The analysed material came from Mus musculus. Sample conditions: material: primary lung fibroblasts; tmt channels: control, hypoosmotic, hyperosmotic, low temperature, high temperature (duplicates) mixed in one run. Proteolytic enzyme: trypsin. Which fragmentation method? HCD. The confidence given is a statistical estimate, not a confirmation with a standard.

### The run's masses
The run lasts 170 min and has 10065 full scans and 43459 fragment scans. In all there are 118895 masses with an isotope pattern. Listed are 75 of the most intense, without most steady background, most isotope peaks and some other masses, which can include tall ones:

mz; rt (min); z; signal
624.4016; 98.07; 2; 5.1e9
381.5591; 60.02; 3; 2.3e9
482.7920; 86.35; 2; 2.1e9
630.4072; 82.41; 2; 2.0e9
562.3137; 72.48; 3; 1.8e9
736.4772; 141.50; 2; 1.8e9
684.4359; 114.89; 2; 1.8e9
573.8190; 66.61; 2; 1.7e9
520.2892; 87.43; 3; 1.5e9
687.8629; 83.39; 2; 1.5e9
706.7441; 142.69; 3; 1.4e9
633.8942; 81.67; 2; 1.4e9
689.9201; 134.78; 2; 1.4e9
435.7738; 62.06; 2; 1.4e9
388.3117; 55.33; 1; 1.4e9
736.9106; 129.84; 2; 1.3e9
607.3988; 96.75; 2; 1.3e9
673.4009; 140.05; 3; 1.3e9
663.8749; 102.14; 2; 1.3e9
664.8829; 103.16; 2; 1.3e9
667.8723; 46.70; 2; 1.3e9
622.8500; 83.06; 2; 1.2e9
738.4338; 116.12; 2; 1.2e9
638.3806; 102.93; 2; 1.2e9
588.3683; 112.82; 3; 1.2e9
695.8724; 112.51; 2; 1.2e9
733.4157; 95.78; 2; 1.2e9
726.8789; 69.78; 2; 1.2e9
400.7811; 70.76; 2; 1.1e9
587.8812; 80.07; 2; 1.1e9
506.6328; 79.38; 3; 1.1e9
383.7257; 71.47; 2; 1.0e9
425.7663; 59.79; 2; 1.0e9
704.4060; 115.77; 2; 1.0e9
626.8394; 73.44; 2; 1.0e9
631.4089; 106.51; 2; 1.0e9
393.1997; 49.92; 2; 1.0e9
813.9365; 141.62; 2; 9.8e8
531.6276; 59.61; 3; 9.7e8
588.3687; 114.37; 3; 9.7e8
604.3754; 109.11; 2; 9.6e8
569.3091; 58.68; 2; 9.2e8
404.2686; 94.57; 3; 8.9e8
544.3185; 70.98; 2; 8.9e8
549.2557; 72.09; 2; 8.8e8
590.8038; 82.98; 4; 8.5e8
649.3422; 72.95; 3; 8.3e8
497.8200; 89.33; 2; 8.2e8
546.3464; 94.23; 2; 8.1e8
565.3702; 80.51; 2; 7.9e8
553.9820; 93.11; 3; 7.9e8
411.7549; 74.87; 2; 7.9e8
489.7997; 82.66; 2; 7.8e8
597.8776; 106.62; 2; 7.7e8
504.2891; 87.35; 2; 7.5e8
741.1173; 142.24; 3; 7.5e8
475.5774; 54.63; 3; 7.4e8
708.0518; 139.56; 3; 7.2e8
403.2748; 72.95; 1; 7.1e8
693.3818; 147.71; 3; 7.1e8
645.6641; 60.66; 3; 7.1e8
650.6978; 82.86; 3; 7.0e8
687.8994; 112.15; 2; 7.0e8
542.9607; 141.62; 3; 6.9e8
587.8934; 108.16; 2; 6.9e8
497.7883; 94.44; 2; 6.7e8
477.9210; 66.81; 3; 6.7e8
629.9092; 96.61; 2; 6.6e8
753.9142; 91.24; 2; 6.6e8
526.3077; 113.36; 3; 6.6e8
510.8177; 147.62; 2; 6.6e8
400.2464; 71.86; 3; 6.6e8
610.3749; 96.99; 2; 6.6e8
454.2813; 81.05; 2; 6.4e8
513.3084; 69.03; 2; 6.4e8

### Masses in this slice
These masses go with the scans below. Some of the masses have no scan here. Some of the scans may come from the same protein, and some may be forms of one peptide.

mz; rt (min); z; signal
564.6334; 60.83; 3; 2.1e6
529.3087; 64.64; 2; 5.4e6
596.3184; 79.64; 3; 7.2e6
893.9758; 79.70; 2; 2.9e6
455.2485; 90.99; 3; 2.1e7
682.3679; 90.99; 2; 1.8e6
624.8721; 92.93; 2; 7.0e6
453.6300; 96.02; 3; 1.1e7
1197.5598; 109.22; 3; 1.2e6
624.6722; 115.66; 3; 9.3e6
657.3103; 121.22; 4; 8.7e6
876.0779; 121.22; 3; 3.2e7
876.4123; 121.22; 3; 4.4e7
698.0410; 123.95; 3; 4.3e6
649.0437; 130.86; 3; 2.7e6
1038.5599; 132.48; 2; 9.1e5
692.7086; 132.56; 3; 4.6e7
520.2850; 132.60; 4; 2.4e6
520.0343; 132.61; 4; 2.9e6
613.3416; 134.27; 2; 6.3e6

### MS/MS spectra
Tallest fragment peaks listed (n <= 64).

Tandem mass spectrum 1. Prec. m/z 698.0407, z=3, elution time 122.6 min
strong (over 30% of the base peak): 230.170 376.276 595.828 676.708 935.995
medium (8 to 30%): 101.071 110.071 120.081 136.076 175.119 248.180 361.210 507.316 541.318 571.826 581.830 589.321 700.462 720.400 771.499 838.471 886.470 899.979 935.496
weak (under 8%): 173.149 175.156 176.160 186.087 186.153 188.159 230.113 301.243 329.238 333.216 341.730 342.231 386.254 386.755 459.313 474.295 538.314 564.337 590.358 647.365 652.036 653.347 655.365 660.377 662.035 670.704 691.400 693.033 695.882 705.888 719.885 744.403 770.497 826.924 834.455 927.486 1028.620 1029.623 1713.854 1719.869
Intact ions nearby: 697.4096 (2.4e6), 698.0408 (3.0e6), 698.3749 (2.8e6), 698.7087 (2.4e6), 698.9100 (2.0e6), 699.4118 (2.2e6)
Best hit: [TMT6plex]-MLDK[TMT6plex]EDFTM[Oxidation]MK[TMT6plex]
Est. probability: 95%
Next best: -
From: Glycogen [starch] synthase, muscle (Gys1, Q9Z1E4)
Fragment annotation: 376.276 -> y1, 507.316 -> y2, 361.210 -> b1, 474.295 -> b2, 589.321 -> b3, 538.314 -> b5^2+, 595.828 -> b6^2+, 719.885 -> b8^2+, 691.400 -> y4-CH4SO, 838.471 -> y5-CH4SO, 333.216 -> a1, 676.708 -> precursor-CH4SO^3+, 120.081 -> immonium F, 230.170 -> whole tag

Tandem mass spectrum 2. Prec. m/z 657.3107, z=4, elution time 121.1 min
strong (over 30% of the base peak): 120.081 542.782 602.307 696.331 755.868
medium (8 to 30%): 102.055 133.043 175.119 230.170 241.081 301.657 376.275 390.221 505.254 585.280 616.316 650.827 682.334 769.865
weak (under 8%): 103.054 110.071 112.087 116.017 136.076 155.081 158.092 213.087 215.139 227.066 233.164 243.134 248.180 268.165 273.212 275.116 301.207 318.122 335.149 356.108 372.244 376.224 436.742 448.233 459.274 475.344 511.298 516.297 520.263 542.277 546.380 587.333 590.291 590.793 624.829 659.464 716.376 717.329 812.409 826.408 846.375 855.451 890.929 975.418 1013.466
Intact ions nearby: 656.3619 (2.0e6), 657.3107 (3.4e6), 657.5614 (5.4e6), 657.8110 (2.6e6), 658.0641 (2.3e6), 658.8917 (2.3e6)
Best hit: [TMT6plex]-AASGAERPDFC[Carbamidomethyl]FLEEDPGLC[Carbamidomethyl]R
Est. probability: 99%
Next best: -
From: Tissue factor pathway inhibitor (Tfpi, O54819)
Fragment annotation: 175.119 -> y1, 335.149 -> y2, 448.233 -> y3, 505.254 -> y4, 602.307 -> y5, 301.657 -> y5^2+, 717.329 -> y6, 846.375 -> y7, 975.418 -> y8, 301.207 -> b1, 372.244 -> b2, 459.274 -> b3, 516.297 -> b4, 587.333 -> b5, 716.376 -> b6, 436.742 -> b7^2+, 542.782 -> b9^2+, 616.316 -> b10^2+, 696.331 -> b11^2+, 769.865 -> b12^2+, 826.408 -> b13^2+, 890.929 -> b14^2+, 158.092 -> y1-NH3, 318.122 -> y2-NH3, 585.280 -> y5-NH3, 855.451 -> b7-NH3, 273.212 -> a1, 155.081 -> internal PG, 213.087 -> internal PD, 215.139 -> internal LE-CO, 243.134 -> internal LE, 268.165 -> internal PGL, 102.055 -> immonium E, 112.087 -> immonium R-NH3, 120.081 -> immonium F, 133.043 -> immonium C(cam), 230.170 -> whole tag

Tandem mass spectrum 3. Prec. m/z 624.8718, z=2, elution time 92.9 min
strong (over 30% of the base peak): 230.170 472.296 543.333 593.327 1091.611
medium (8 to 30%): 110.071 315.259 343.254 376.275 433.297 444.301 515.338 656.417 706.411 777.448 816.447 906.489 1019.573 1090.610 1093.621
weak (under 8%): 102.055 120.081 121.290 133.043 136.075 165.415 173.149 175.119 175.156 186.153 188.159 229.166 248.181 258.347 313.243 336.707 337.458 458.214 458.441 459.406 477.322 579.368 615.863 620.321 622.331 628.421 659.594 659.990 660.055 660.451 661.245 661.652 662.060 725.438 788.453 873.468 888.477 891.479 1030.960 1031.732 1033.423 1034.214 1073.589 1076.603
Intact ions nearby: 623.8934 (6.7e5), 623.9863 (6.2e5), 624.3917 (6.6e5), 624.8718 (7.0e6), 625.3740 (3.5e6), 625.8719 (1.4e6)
Best hit: [TMT6plex]-LEALC[Carbamidomethyl]GK[TMT6plex]
Est. probability: 99%
Next best: -
From: RCC1 and BTB domain-containing protein 1 (Rcbtb1, Q6NXM2)
Fragment annotation: 376.275 -> y1, 433.297 -> y2, 593.327 -> y3, 706.411 -> y4, 777.448 -> y5, 906.489 -> y6, 343.254 -> b1, 472.296 -> b2, 543.333 -> b3, 656.417 -> b4, 816.447 -> b5, 873.468 -> b6, 888.477 -> y6-H2O, 315.259 -> a1, 444.301 -> a2, 515.338 -> a3, 628.421 -> a4, 788.453 -> a5, 615.863 -> precursor-H2O^2+, 102.055 -> immonium E, 133.043 -> immonium C(cam), 230.170 -> whole tag

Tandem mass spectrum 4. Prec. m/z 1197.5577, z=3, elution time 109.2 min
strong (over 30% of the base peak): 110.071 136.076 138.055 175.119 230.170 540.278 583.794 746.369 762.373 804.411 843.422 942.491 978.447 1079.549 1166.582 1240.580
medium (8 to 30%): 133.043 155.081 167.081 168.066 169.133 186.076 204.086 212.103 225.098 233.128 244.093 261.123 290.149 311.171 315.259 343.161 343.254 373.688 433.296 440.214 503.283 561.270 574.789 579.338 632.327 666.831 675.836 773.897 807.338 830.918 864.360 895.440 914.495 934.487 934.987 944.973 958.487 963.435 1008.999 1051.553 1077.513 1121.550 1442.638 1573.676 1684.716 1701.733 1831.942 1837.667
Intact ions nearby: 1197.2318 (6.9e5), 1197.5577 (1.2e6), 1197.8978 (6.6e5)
Best hit: [TMT6plex]-IC[Carbamidomethyl]ENPVHSPSPVNEVQMSDYVTDGNTVTDR selected as M+1
Est. probability: 99%
Next best: -
From: Tissue factor pathway inhibitor (Tfpi, O54819)
Fragment annotation: 175.119 -> y1, 290.149 -> y2, 762.373 -> y7, 978.447 -> y9, 1077.513 -> y10, 1240.580 -> y11, 1442.638 -> y13, 1573.676 -> y14, 1701.733 -> y15, 343.254 -> b1, 503.283 -> b2, 632.327 -> b3, 746.369 -> b4, 843.422 -> b5, 942.491 -> b6, 1079.549 -> b7, 540.278 -> b7^2+, 1166.582 -> b8, 583.794 -> b8^2+, 675.836 -> b10^2+, 773.897 -> b12^2+, 830.918 -> b13^2+, 895.440 -> b14^2+, 944.973 -> b15^2+, 1008.999 -> b16^2+, 1684.716 -> y15-NH3, 574.789 -> b8-H2O^2+, 666.831 -> b10-H2O^2+, 315.259 -> a1, 914.495 -> a6, 1051.553 -> a7, 212.103 -> internal NP, 225.098 -> internal HS, 244.093 -> internal EN, 311.171 -> internal NPV, 343.161 -> internal VNE, 440.214 -> internal ENPV, 110.071 -> immonium H, 133.043 -> immonium C(cam), 136.076 -> immonium Y, 230.170 -> whole tag

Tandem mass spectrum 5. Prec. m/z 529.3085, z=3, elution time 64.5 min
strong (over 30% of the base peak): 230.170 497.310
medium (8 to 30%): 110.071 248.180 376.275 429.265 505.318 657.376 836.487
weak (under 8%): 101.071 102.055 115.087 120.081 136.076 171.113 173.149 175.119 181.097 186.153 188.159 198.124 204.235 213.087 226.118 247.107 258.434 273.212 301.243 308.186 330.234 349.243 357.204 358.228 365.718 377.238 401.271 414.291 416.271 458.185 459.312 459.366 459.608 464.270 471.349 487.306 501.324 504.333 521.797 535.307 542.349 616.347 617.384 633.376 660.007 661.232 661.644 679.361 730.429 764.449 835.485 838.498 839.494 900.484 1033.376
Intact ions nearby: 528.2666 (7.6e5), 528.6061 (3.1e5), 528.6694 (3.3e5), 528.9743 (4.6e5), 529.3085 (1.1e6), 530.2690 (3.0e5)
Best hit: unknown

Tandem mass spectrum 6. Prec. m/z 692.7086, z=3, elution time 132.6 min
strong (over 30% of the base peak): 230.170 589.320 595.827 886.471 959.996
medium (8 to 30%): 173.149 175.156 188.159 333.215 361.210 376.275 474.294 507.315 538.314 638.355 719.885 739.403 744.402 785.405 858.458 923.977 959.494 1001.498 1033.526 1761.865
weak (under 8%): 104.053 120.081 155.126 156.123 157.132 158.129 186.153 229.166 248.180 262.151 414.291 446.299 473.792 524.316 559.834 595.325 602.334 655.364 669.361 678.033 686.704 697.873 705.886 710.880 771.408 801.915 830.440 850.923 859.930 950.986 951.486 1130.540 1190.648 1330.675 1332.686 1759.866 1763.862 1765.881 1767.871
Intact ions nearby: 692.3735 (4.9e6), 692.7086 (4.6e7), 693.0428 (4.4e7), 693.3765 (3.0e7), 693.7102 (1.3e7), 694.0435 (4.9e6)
Against scan 1, this peptide measures about 16.00 Da lighter. The peaks in common include that scan's b1, b2, b3, b5^2+, b6^2+, b8^2+, y1 and y2.
Best hit: [TMT6plex]-MLDK[TMT6plex]EDFTMMK[TMT6plex]
Est. probability: 99%
Next best: -
From: Glycogen [starch] synthase, muscle (Gys1, Q9Z1E4)
Fragment annotation: 376.275 -> y1, 507.315 -> y2, 638.355 -> y3, 739.403 -> y4, 886.471 -> y5, 1001.498 -> y6, 1130.540 -> y7, 744.402 -> y8^2+, 801.915 -> y9^2+, 858.458 -> y10^2+, 361.210 -> b1, 474.294 -> b2, 589.320 -> b3, 473.792 -> b4^2+, 538.314 -> b5^2+, 1190.648 -> b6, 595.827 -> b6^2+, 669.361 -> b7^2+, 719.885 -> b8^2+, 785.405 -> b9^2+, 850.923 -> b10^2+, 710.880 -> b8-H2O^2+, 333.215 -> a1, 446.299 -> a2, 686.704 -> precursor-H2O^3+, 602.334 -> internal DK[TMT6plex]E, 104.053 -> immonium M, 120.081 -> immonium F, 230.170 -> whole tag

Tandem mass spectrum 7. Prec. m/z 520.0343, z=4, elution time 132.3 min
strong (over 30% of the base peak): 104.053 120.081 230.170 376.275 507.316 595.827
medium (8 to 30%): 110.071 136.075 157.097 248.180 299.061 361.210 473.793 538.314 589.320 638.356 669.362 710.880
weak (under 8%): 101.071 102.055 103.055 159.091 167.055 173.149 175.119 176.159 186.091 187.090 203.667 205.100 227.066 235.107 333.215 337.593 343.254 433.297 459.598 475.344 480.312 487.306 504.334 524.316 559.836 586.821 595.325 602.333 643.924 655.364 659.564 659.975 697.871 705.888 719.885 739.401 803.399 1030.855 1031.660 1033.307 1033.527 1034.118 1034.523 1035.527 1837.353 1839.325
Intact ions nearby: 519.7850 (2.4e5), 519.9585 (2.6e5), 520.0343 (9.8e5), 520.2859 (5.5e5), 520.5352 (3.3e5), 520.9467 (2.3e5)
Best hit: [TMT6plex]-MLDK[TMT6plex]EDFTMMK[TMT6plex] selected as M+1
Est. probability: 99%
Next best: -
From: Glycogen [starch] synthase, muscle (Gys1, Q9Z1E4)
Fragment annotation: 376.275 -> y1, 507.316 -> y2, 638.356 -> y3, 739.401 -> y4, 361.210 -> b1, 589.320 -> b3, 473.793 -> b4^2+, 538.314 -> b5^2+, 595.827 -> b6^2+, 669.362 -> b7^2+, 719.885 -> b8^2+, 586.821 -> b6-H2O^2+, 710.880 -> b8-H2O^2+, 333.215 -> a1, 487.306 -> internal K[TMT6plex]E, 602.333 -> internal DK[TMT6plex]E, 102.055 -> immonium E, 104.053 -> immonium M, 120.081 -> immonium F, 230.170 -> whole tag

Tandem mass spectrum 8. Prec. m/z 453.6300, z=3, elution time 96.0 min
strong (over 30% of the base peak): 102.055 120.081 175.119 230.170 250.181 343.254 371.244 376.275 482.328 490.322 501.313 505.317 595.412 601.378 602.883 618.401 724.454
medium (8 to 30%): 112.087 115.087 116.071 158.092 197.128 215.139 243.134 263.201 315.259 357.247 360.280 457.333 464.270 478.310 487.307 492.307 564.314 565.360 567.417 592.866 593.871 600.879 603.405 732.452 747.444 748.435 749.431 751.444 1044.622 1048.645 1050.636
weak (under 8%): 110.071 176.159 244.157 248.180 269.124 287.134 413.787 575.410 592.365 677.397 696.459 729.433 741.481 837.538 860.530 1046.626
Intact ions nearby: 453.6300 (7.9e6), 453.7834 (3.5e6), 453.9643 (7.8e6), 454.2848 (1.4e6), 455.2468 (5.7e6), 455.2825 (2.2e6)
Best hit: [TMT6plex]-LRLELEK[TMT6plex]
Est. probability: 85%
Next best: [TMT6plex]-LRLEIEK[TMT6plex], 5%; [TMT6plex]-LRIEIEK[TMT6plex], 5%
Leucine and isoleucine cannot be told apart here.
From: Nucleoprotein TPR (Tpr, F6ZDS4) (or a close relative)
Fragment annotation, assuming the first: 376.275 -> y1, 505.317 -> y2, 618.401 -> y3, 747.444 -> y4, 860.530 -> y5, 343.254 -> b1, 250.181 -> b2^2+, 741.481 -> b4, 371.244 -> b4^2+, 492.307 -> b6^2+, 487.307 -> y2-H2O, 244.157 -> y2-H2O^2+, 601.378 -> y3-NH3, 729.433 -> y4-H2O, 482.328 -> b2-NH3, 595.412 -> b3-NH3, 724.454 -> b4-NH3, 837.538 -> b5-NH3, 315.259 -> a1, 215.139 -> internal LE-CO, 243.134 -> internal LE, 102.055 -> immonium E, 112.087 -> immonium R-NH3, 230.170 -> whole tag

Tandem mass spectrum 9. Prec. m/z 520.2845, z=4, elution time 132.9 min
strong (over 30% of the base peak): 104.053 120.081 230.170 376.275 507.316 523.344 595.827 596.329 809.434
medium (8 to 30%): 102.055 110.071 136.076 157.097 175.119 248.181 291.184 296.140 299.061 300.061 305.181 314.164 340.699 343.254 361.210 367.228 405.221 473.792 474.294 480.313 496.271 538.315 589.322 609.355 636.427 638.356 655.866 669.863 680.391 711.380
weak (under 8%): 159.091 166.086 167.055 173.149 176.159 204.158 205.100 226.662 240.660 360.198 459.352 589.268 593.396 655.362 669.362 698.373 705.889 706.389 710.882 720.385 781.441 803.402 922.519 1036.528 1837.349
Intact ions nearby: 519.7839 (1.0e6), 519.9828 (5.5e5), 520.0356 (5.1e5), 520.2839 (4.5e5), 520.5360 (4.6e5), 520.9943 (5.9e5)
Best hit: [TMT6plex]-MLDK[TMT6plex]EDFTMMK[TMT6plex] selected as M+2
Est. probability: 99%
Next best: -
From: Glycogen [starch] synthase, muscle (Gys1, Q9Z1E4)
Fragment annotation: 376.275 -> y1, 507.316 -> y2, 638.356 -> y3, 361.210 -> b1, 474.294 -> b2, 589.322 -> b3, 473.792 -> b4^2+, 538.315 -> b5^2+, 595.827 -> b6^2+, 669.362 -> b7^2+, 710.882 -> b8-H2O^2+, 102.055 -> immonium E, 104.053 -> immonium M, 120.081 -> immonium F, 230.170 -> whole tag, 596.329 -> b6^2+ isotope, 669.863 -> b7^2+ isotope, 711.380 -> b8-H2O^2+ isotope

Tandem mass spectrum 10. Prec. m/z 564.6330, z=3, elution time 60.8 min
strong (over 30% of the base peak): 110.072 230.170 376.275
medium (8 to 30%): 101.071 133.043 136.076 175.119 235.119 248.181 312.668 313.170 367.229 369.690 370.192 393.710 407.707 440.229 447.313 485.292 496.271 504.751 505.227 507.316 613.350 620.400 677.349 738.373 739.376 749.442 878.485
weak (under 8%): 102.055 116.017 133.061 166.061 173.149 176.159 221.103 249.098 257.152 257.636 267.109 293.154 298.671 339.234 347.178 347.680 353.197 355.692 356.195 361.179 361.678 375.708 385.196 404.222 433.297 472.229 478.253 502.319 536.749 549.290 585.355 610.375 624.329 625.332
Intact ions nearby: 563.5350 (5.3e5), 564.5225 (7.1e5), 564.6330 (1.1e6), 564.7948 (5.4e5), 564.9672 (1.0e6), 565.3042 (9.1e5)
Best hit: [TMT6plex]-TM[Oxidation]AQHEELMK[TMT6plex]
Est. probability: 99%
Next best: -
From: Nucleoprotein TPR (Tpr, F6ZDS4)
Fragment annotation: 376.275 -> y1, 507.316 -> y2, 620.400 -> y3, 749.442 -> y4, 878.485 -> y5, 478.253 -> b2, 549.290 -> b3, 677.349 -> b4, 407.707 -> b5^2+, 472.229 -> b6^2+, 536.749 -> b7^2+, 485.292 -> b3-CH4SO, 613.350 -> b4-CH4SO, 101.071 -> immonium Q, 102.055 -> immonium E, 110.072 -> immonium H, 230.170 -> whole tag

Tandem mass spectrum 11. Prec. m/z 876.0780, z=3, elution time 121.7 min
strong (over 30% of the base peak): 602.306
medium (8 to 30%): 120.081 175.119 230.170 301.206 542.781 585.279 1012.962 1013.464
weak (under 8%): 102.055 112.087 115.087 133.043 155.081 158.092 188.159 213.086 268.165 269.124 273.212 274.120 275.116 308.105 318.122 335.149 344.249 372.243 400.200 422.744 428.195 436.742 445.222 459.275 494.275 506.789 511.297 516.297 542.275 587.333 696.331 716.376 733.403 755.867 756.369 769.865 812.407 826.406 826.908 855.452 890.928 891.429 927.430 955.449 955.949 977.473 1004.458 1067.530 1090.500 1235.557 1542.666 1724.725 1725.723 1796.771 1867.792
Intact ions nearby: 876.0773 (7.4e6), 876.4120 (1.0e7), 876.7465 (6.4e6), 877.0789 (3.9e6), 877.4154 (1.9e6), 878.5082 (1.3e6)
Same neutral mass as scan 2, in a different charge state. Recurring here: that scan's b9^2+, b11^2+, b12^2+, b13^2+, b14^2+, y1, y2 and y5.
Best hit: [TMT6plex]-AASGAERPDFC[Carbamidomethyl]FLEEDPGLC[Carbamidomethyl]R
Est. probability: 99%
Next best: -
From: Tissue factor pathway inhibitor (Tfpi, O54819)
Fragment annotation: 175.119 -> y1, 335.149 -> y2, 602.306 -> y5, 1542.666 -> y12, 301.206 -> b1, 372.243 -> b2, 459.275 -> b3, 516.297 -> b4, 587.333 -> b5, 716.376 -> b6, 436.742 -> b7^2+, 542.781 -> b9^2+, 696.331 -> b11^2+, 769.865 -> b12^2+, 826.406 -> b13^2+, 890.928 -> b14^2+, 955.449 -> b15^2+, 1012.962 -> b16^2+, 158.092 -> y1-NH3, 318.122 -> y2-NH3, 585.279 -> y5-NH3, 855.452 -> b7-NH3, 1067.530 -> b9-NH3, 1004.458 -> b16-NH3^2+, 273.212 -> a1, 344.249 -> a2, 155.081 -> internal PG, 213.086 -> internal PD, 268.165 -> internal PGL, 274.120 -> internal LC[Carbamidomethyl], 308.105 -> internal FC[Carbamidomethyl], 428.195 -> internal PGLC[Carbamidomethyl], 102.055 -> immonium E, 112.087 -> immonium R-NH3, 120.081 -> immonium F, 133.043 -> immonium C(cam), 230.170 -> whole tag, 826.908 -> b13^2+ isotope, 891.429 -> b14^2+ isotope, 955.949 -> b15^2+ isotope, 1013.464 -> b16^2+ isotope

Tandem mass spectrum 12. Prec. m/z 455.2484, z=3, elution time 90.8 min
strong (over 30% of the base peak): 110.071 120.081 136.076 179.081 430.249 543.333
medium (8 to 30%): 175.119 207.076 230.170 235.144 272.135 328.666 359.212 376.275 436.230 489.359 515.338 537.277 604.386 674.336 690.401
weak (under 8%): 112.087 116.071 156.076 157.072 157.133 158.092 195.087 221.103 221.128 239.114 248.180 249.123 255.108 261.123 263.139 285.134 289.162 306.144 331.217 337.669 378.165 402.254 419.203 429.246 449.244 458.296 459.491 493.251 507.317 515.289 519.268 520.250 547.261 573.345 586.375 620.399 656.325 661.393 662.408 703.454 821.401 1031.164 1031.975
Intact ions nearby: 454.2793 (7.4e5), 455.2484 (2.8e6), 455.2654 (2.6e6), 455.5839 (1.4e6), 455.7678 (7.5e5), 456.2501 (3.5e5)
Best hit: [TMT6plex]-EALFHTFNR
Est. probability: 99%
Next best: -
From: Rho GTPase-activating protein 10 (Arhgap10, Q6Y5D8)
Fragment annotation: 175.119 -> y1, 289.162 -> y2, 436.230 -> y3, 537.277 -> y4, 674.336 -> y5, 337.669 -> y5^2+, 821.401 -> y6, 359.212 -> b1, 430.249 -> b2, 543.333 -> b3, 690.401 -> b4, 158.092 -> y1-NH3, 272.135 -> y2-NH3, 419.203 -> y3-NH3, 519.268 -> y4-H2O, 520.250 -> y4-NH3, 656.325 -> y5-H2O, 328.666 -> y5-H2O^2+, 331.217 -> a1, 402.254 -> a2, 515.338 -> a3, 662.408 -> a4, 449.244 -> precursor-H2O^3+, 221.103 -> internal HT-H2O, 221.128 -> internal TF-CO, 239.114 -> internal HT, 249.123 -> internal TF, 285.134 -> internal FH, 110.071 -> immonium H, 112.087 -> immonium R-NH3, 120.081 -> immonium F, 230.170 -> whole tag

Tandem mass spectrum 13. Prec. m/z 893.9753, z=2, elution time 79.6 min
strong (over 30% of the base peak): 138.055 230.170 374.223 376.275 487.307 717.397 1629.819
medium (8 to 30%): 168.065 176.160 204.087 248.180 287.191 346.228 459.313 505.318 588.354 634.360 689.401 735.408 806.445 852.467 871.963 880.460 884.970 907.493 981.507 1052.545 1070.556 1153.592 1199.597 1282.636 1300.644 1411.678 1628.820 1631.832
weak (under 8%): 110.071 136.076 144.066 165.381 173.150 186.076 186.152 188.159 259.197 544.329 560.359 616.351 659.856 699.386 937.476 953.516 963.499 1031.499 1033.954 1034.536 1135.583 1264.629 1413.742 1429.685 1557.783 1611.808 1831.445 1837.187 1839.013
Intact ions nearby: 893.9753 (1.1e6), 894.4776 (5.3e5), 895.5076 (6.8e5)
Best hit: [TMT6plex]-GSITEYTATEEK[TMT6plex]
Est. probability: 99%
Next best: -
From: BCL2/adenovirus E1B 19 kDa protein-interacting protein 2 (Bnip2, O54940)
Fragment annotation: 376.275 -> y1, 505.318 -> y2, 634.360 -> y3, 735.408 -> y4, 806.445 -> y5, 907.493 -> y6, 1070.556 -> y7, 1199.597 -> y8, 1300.644 -> y9, 1413.742 -> y10, 287.191 -> b1, 374.223 -> b2, 487.307 -> b3, 588.354 -> b4, 717.397 -> b5, 880.460 -> b6, 981.507 -> b7, 1052.545 -> b8, 1153.592 -> b9, 1282.636 -> b10, 1411.678 -> b11, 616.351 -> y3-H2O, 699.386 -> b5-H2O, 963.499 -> b7-H2O, 1034.536 -> b8-H2O, 1135.583 -> b9-H2O, 1264.629 -> b10-H2O, 259.197 -> a1, 346.228 -> a2, 459.313 -> a3, 560.359 -> a4, 689.401 -> a5, 852.467 -> a6, 953.516 -> a7, 884.970 -> precursor-H2O^2+, 136.076 -> immonium Y, 230.170 -> whole tag

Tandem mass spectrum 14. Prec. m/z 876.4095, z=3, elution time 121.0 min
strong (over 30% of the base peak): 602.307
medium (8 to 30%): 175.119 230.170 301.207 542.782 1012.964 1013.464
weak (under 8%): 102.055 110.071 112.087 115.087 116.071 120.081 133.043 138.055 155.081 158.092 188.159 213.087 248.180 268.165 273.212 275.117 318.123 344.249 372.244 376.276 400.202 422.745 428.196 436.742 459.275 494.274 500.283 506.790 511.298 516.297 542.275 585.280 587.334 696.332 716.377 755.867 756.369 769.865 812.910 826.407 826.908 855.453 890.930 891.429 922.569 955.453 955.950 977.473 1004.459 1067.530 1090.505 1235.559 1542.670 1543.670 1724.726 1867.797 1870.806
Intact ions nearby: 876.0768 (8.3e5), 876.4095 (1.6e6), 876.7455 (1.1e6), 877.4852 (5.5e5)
Best hit: [TMT6plex]-AASGAERPDFC[Carbamidomethyl]FLEEDPGLC[Carbamidomethyl]R selected as M+1
Est. probability: 99%
Next best: -
From: Tissue factor pathway inhibitor (Tfpi, O54819)
Fragment annotation: 175.119 -> y1, 602.307 -> y5, 1542.670 -> y12, 301.207 -> b1, 372.244 -> b2, 459.275 -> b3, 516.297 -> b4, 587.334 -> b5, 716.377 -> b6, 436.742 -> b7^2+, 542.782 -> b9^2+, 696.332 -> b11^2+, 769.865 -> b12^2+, 826.407 -> b13^2+, 890.930 -> b14^2+, 955.453 -> b15^2+, 1012.964 -> b16^2+, 158.092 -> y1-NH3, 318.123 -> y2-NH3, 585.280 -> y5-NH3, 855.453 -> b7-NH3, 1067.530 -> b9-NH3, 1004.459 -> b16-NH3^2+, 273.212 -> a1, 344.249 -> a2, 155.081 -> internal PG, 213.087 -> internal PD, 268.165 -> internal PGL, 428.196 -> internal PGLC[Carbamidomethyl], 102.055 -> immonium E, 112.087 -> immonium R-NH3, 120.081 -> immonium F, 133.043 -> immonium C(cam), 230.170 -> whole tag, 826.908 -> b13^2+ isotope, 891.429 -> b14^2+ isotope, 955.950 -> b15^2+ isotope, 1013.464 -> b16^2+ isotope, 1543.670 -> y12 isotope

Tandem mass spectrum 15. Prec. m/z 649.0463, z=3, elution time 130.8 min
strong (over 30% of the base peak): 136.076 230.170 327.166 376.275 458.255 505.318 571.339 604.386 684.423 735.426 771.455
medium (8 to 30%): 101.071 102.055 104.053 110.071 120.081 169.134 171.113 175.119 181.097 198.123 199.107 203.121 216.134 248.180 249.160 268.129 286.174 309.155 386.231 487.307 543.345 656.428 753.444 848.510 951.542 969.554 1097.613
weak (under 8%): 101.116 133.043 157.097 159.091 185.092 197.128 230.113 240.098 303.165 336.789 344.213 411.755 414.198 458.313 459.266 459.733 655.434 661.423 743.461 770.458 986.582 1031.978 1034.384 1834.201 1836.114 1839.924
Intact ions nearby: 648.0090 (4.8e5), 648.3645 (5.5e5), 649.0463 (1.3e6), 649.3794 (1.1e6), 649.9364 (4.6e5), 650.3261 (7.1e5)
Best hit: [TMT6plex]-NNLLSPTQIMVEK[TMT6plex]
Est. probability: 99%
Next best: -
From: RCC1 and BTB domain-containing protein 1 (Rcbtb1, Q6NXM2)
Fragment annotation: 376.275 -> y1, 505.318 -> y2, 604.386 -> y3, 735.426 -> y4, 848.510 -> y5, 344.213 -> b1, 458.255 -> b2, 571.339 -> b3, 684.423 -> b4, 771.455 -> b5, 969.554 -> b7, 1097.613 -> b8, 487.307 -> y2-H2O, 753.444 -> b5-H2O, 951.542 -> b7-H2O, 543.345 -> a3, 656.428 -> a4, 743.461 -> a5, 157.097 -> internal SP-CO, 171.113 -> internal PT-CO, 181.097 -> internal PT-H2O, 185.092 -> internal SP, 199.107 -> internal PT, 230.113 -> internal TQ, 309.155 -> internal PTQ-H2O, 327.166 -> internal PTQ, 414.198 -> internal SPTQ, 101.071 -> immonium Q, 102.055 -> immonium E, 104.053 -> immonium M, 230.170 -> whole tag

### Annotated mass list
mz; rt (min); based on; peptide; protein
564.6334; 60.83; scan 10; [TMT6plex]-TM[Oxidation]AQHEELMK[TMT6plex]; Tpr
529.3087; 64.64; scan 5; no label; -
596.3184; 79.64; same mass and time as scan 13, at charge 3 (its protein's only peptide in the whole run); [TMT6plex]-GSITEYTATEEK[TMT6plex]; Bnip2 (rests on one peptide)
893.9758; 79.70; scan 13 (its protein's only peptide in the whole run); [TMT6plex]-GSITEYTATEEK[TMT6plex]; Bnip2 (rests on one peptide)
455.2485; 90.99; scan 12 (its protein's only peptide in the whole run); [TMT6plex]-EALFHTFNR; Arhgap10 (rests on one peptide)
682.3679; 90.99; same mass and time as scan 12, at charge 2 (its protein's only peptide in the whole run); [TMT6plex]-EALFHTFNR; Arhgap10 (rests on one peptide)
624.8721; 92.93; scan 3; [TMT6plex]-LEALC[Carbamidomethyl]GK[TMT6plex]; Rcbtb1
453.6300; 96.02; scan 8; [TMT6plex]-LRLELEK[TMT6plex]; Tpr (or a close relative)
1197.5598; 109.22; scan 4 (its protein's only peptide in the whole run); [TMT6plex]-IC[Carbamidomethyl]ENPVHSPSPVNEVQMSDYVTDGNTVTDR selected as M+1; Tfpi (rests on one peptide)
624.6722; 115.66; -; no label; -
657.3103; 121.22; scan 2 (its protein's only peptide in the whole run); [TMT6plex]-AASGAERPDFC[Carbamidomethyl]FLEEDPGLC[Carbamidomethyl]R; Tfpi (rests on one peptide)
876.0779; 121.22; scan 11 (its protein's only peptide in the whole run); [TMT6plex]-AASGAERPDFC[Carbamidomethyl]FLEEDPGLC[Carbamidomethyl]R; Tfpi (rests on one peptide)
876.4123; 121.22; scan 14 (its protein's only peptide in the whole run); [TMT6plex]-AASGAERPDFC[Carbamidomethyl]FLEEDPGLC[Carbamidomethyl]R selected as M+1; Tfpi (rests on one peptide)
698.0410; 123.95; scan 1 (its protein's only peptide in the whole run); [TMT6plex]-MLDK[TMT6plex]EDFTM[Oxidation]MK[TMT6plex]; Gys1 (rests on one peptide)
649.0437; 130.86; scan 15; [TMT6plex]-NNLLSPTQIMVEK[TMT6plex]; Rcbtb1
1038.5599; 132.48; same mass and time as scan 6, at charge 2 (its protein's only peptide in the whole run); [TMT6plex]-MLDK[TMT6plex]EDFTMMK[TMT6plex]; Gys1 (rests on one peptide)
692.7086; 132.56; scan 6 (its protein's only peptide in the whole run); [TMT6plex]-MLDK[TMT6plex]EDFTMMK[TMT6plex]; Gys1 (rests on one peptide)
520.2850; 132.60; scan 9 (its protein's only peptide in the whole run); [TMT6plex]-MLDK[TMT6plex]EDFTMMK[TMT6plex] selected as M+2; Gys1 (rests on one peptide)
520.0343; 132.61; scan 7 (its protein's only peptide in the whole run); [TMT6plex]-MLDK[TMT6plex]EDFTMMK[TMT6plex] selected as M+1; Gys1 (rests on one peptide)
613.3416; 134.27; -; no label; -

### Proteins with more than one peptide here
- Scans 2, 4, 11 and 14: 2 peptides of Tissue factor pathway inhibitor (Tfpi, O54819). These scans cover residues 111-131 and 170-199 of its 306 residues.
- Scans 3 and 15: 2 peptides of RCC1 and BTB domain-containing protein 1 (Rcbtb1, Q6NXM2). These scans cover residues 68-74 and 271-283 of its 531 residues.
- Scans 8 and 10: 2 peptides of Nucleoprotein TPR (Tpr, F6ZDS4). These scans cover residues 152-158 and 1329-1338 of its 2431 residues. 1 of the peptides could also come from a close relative.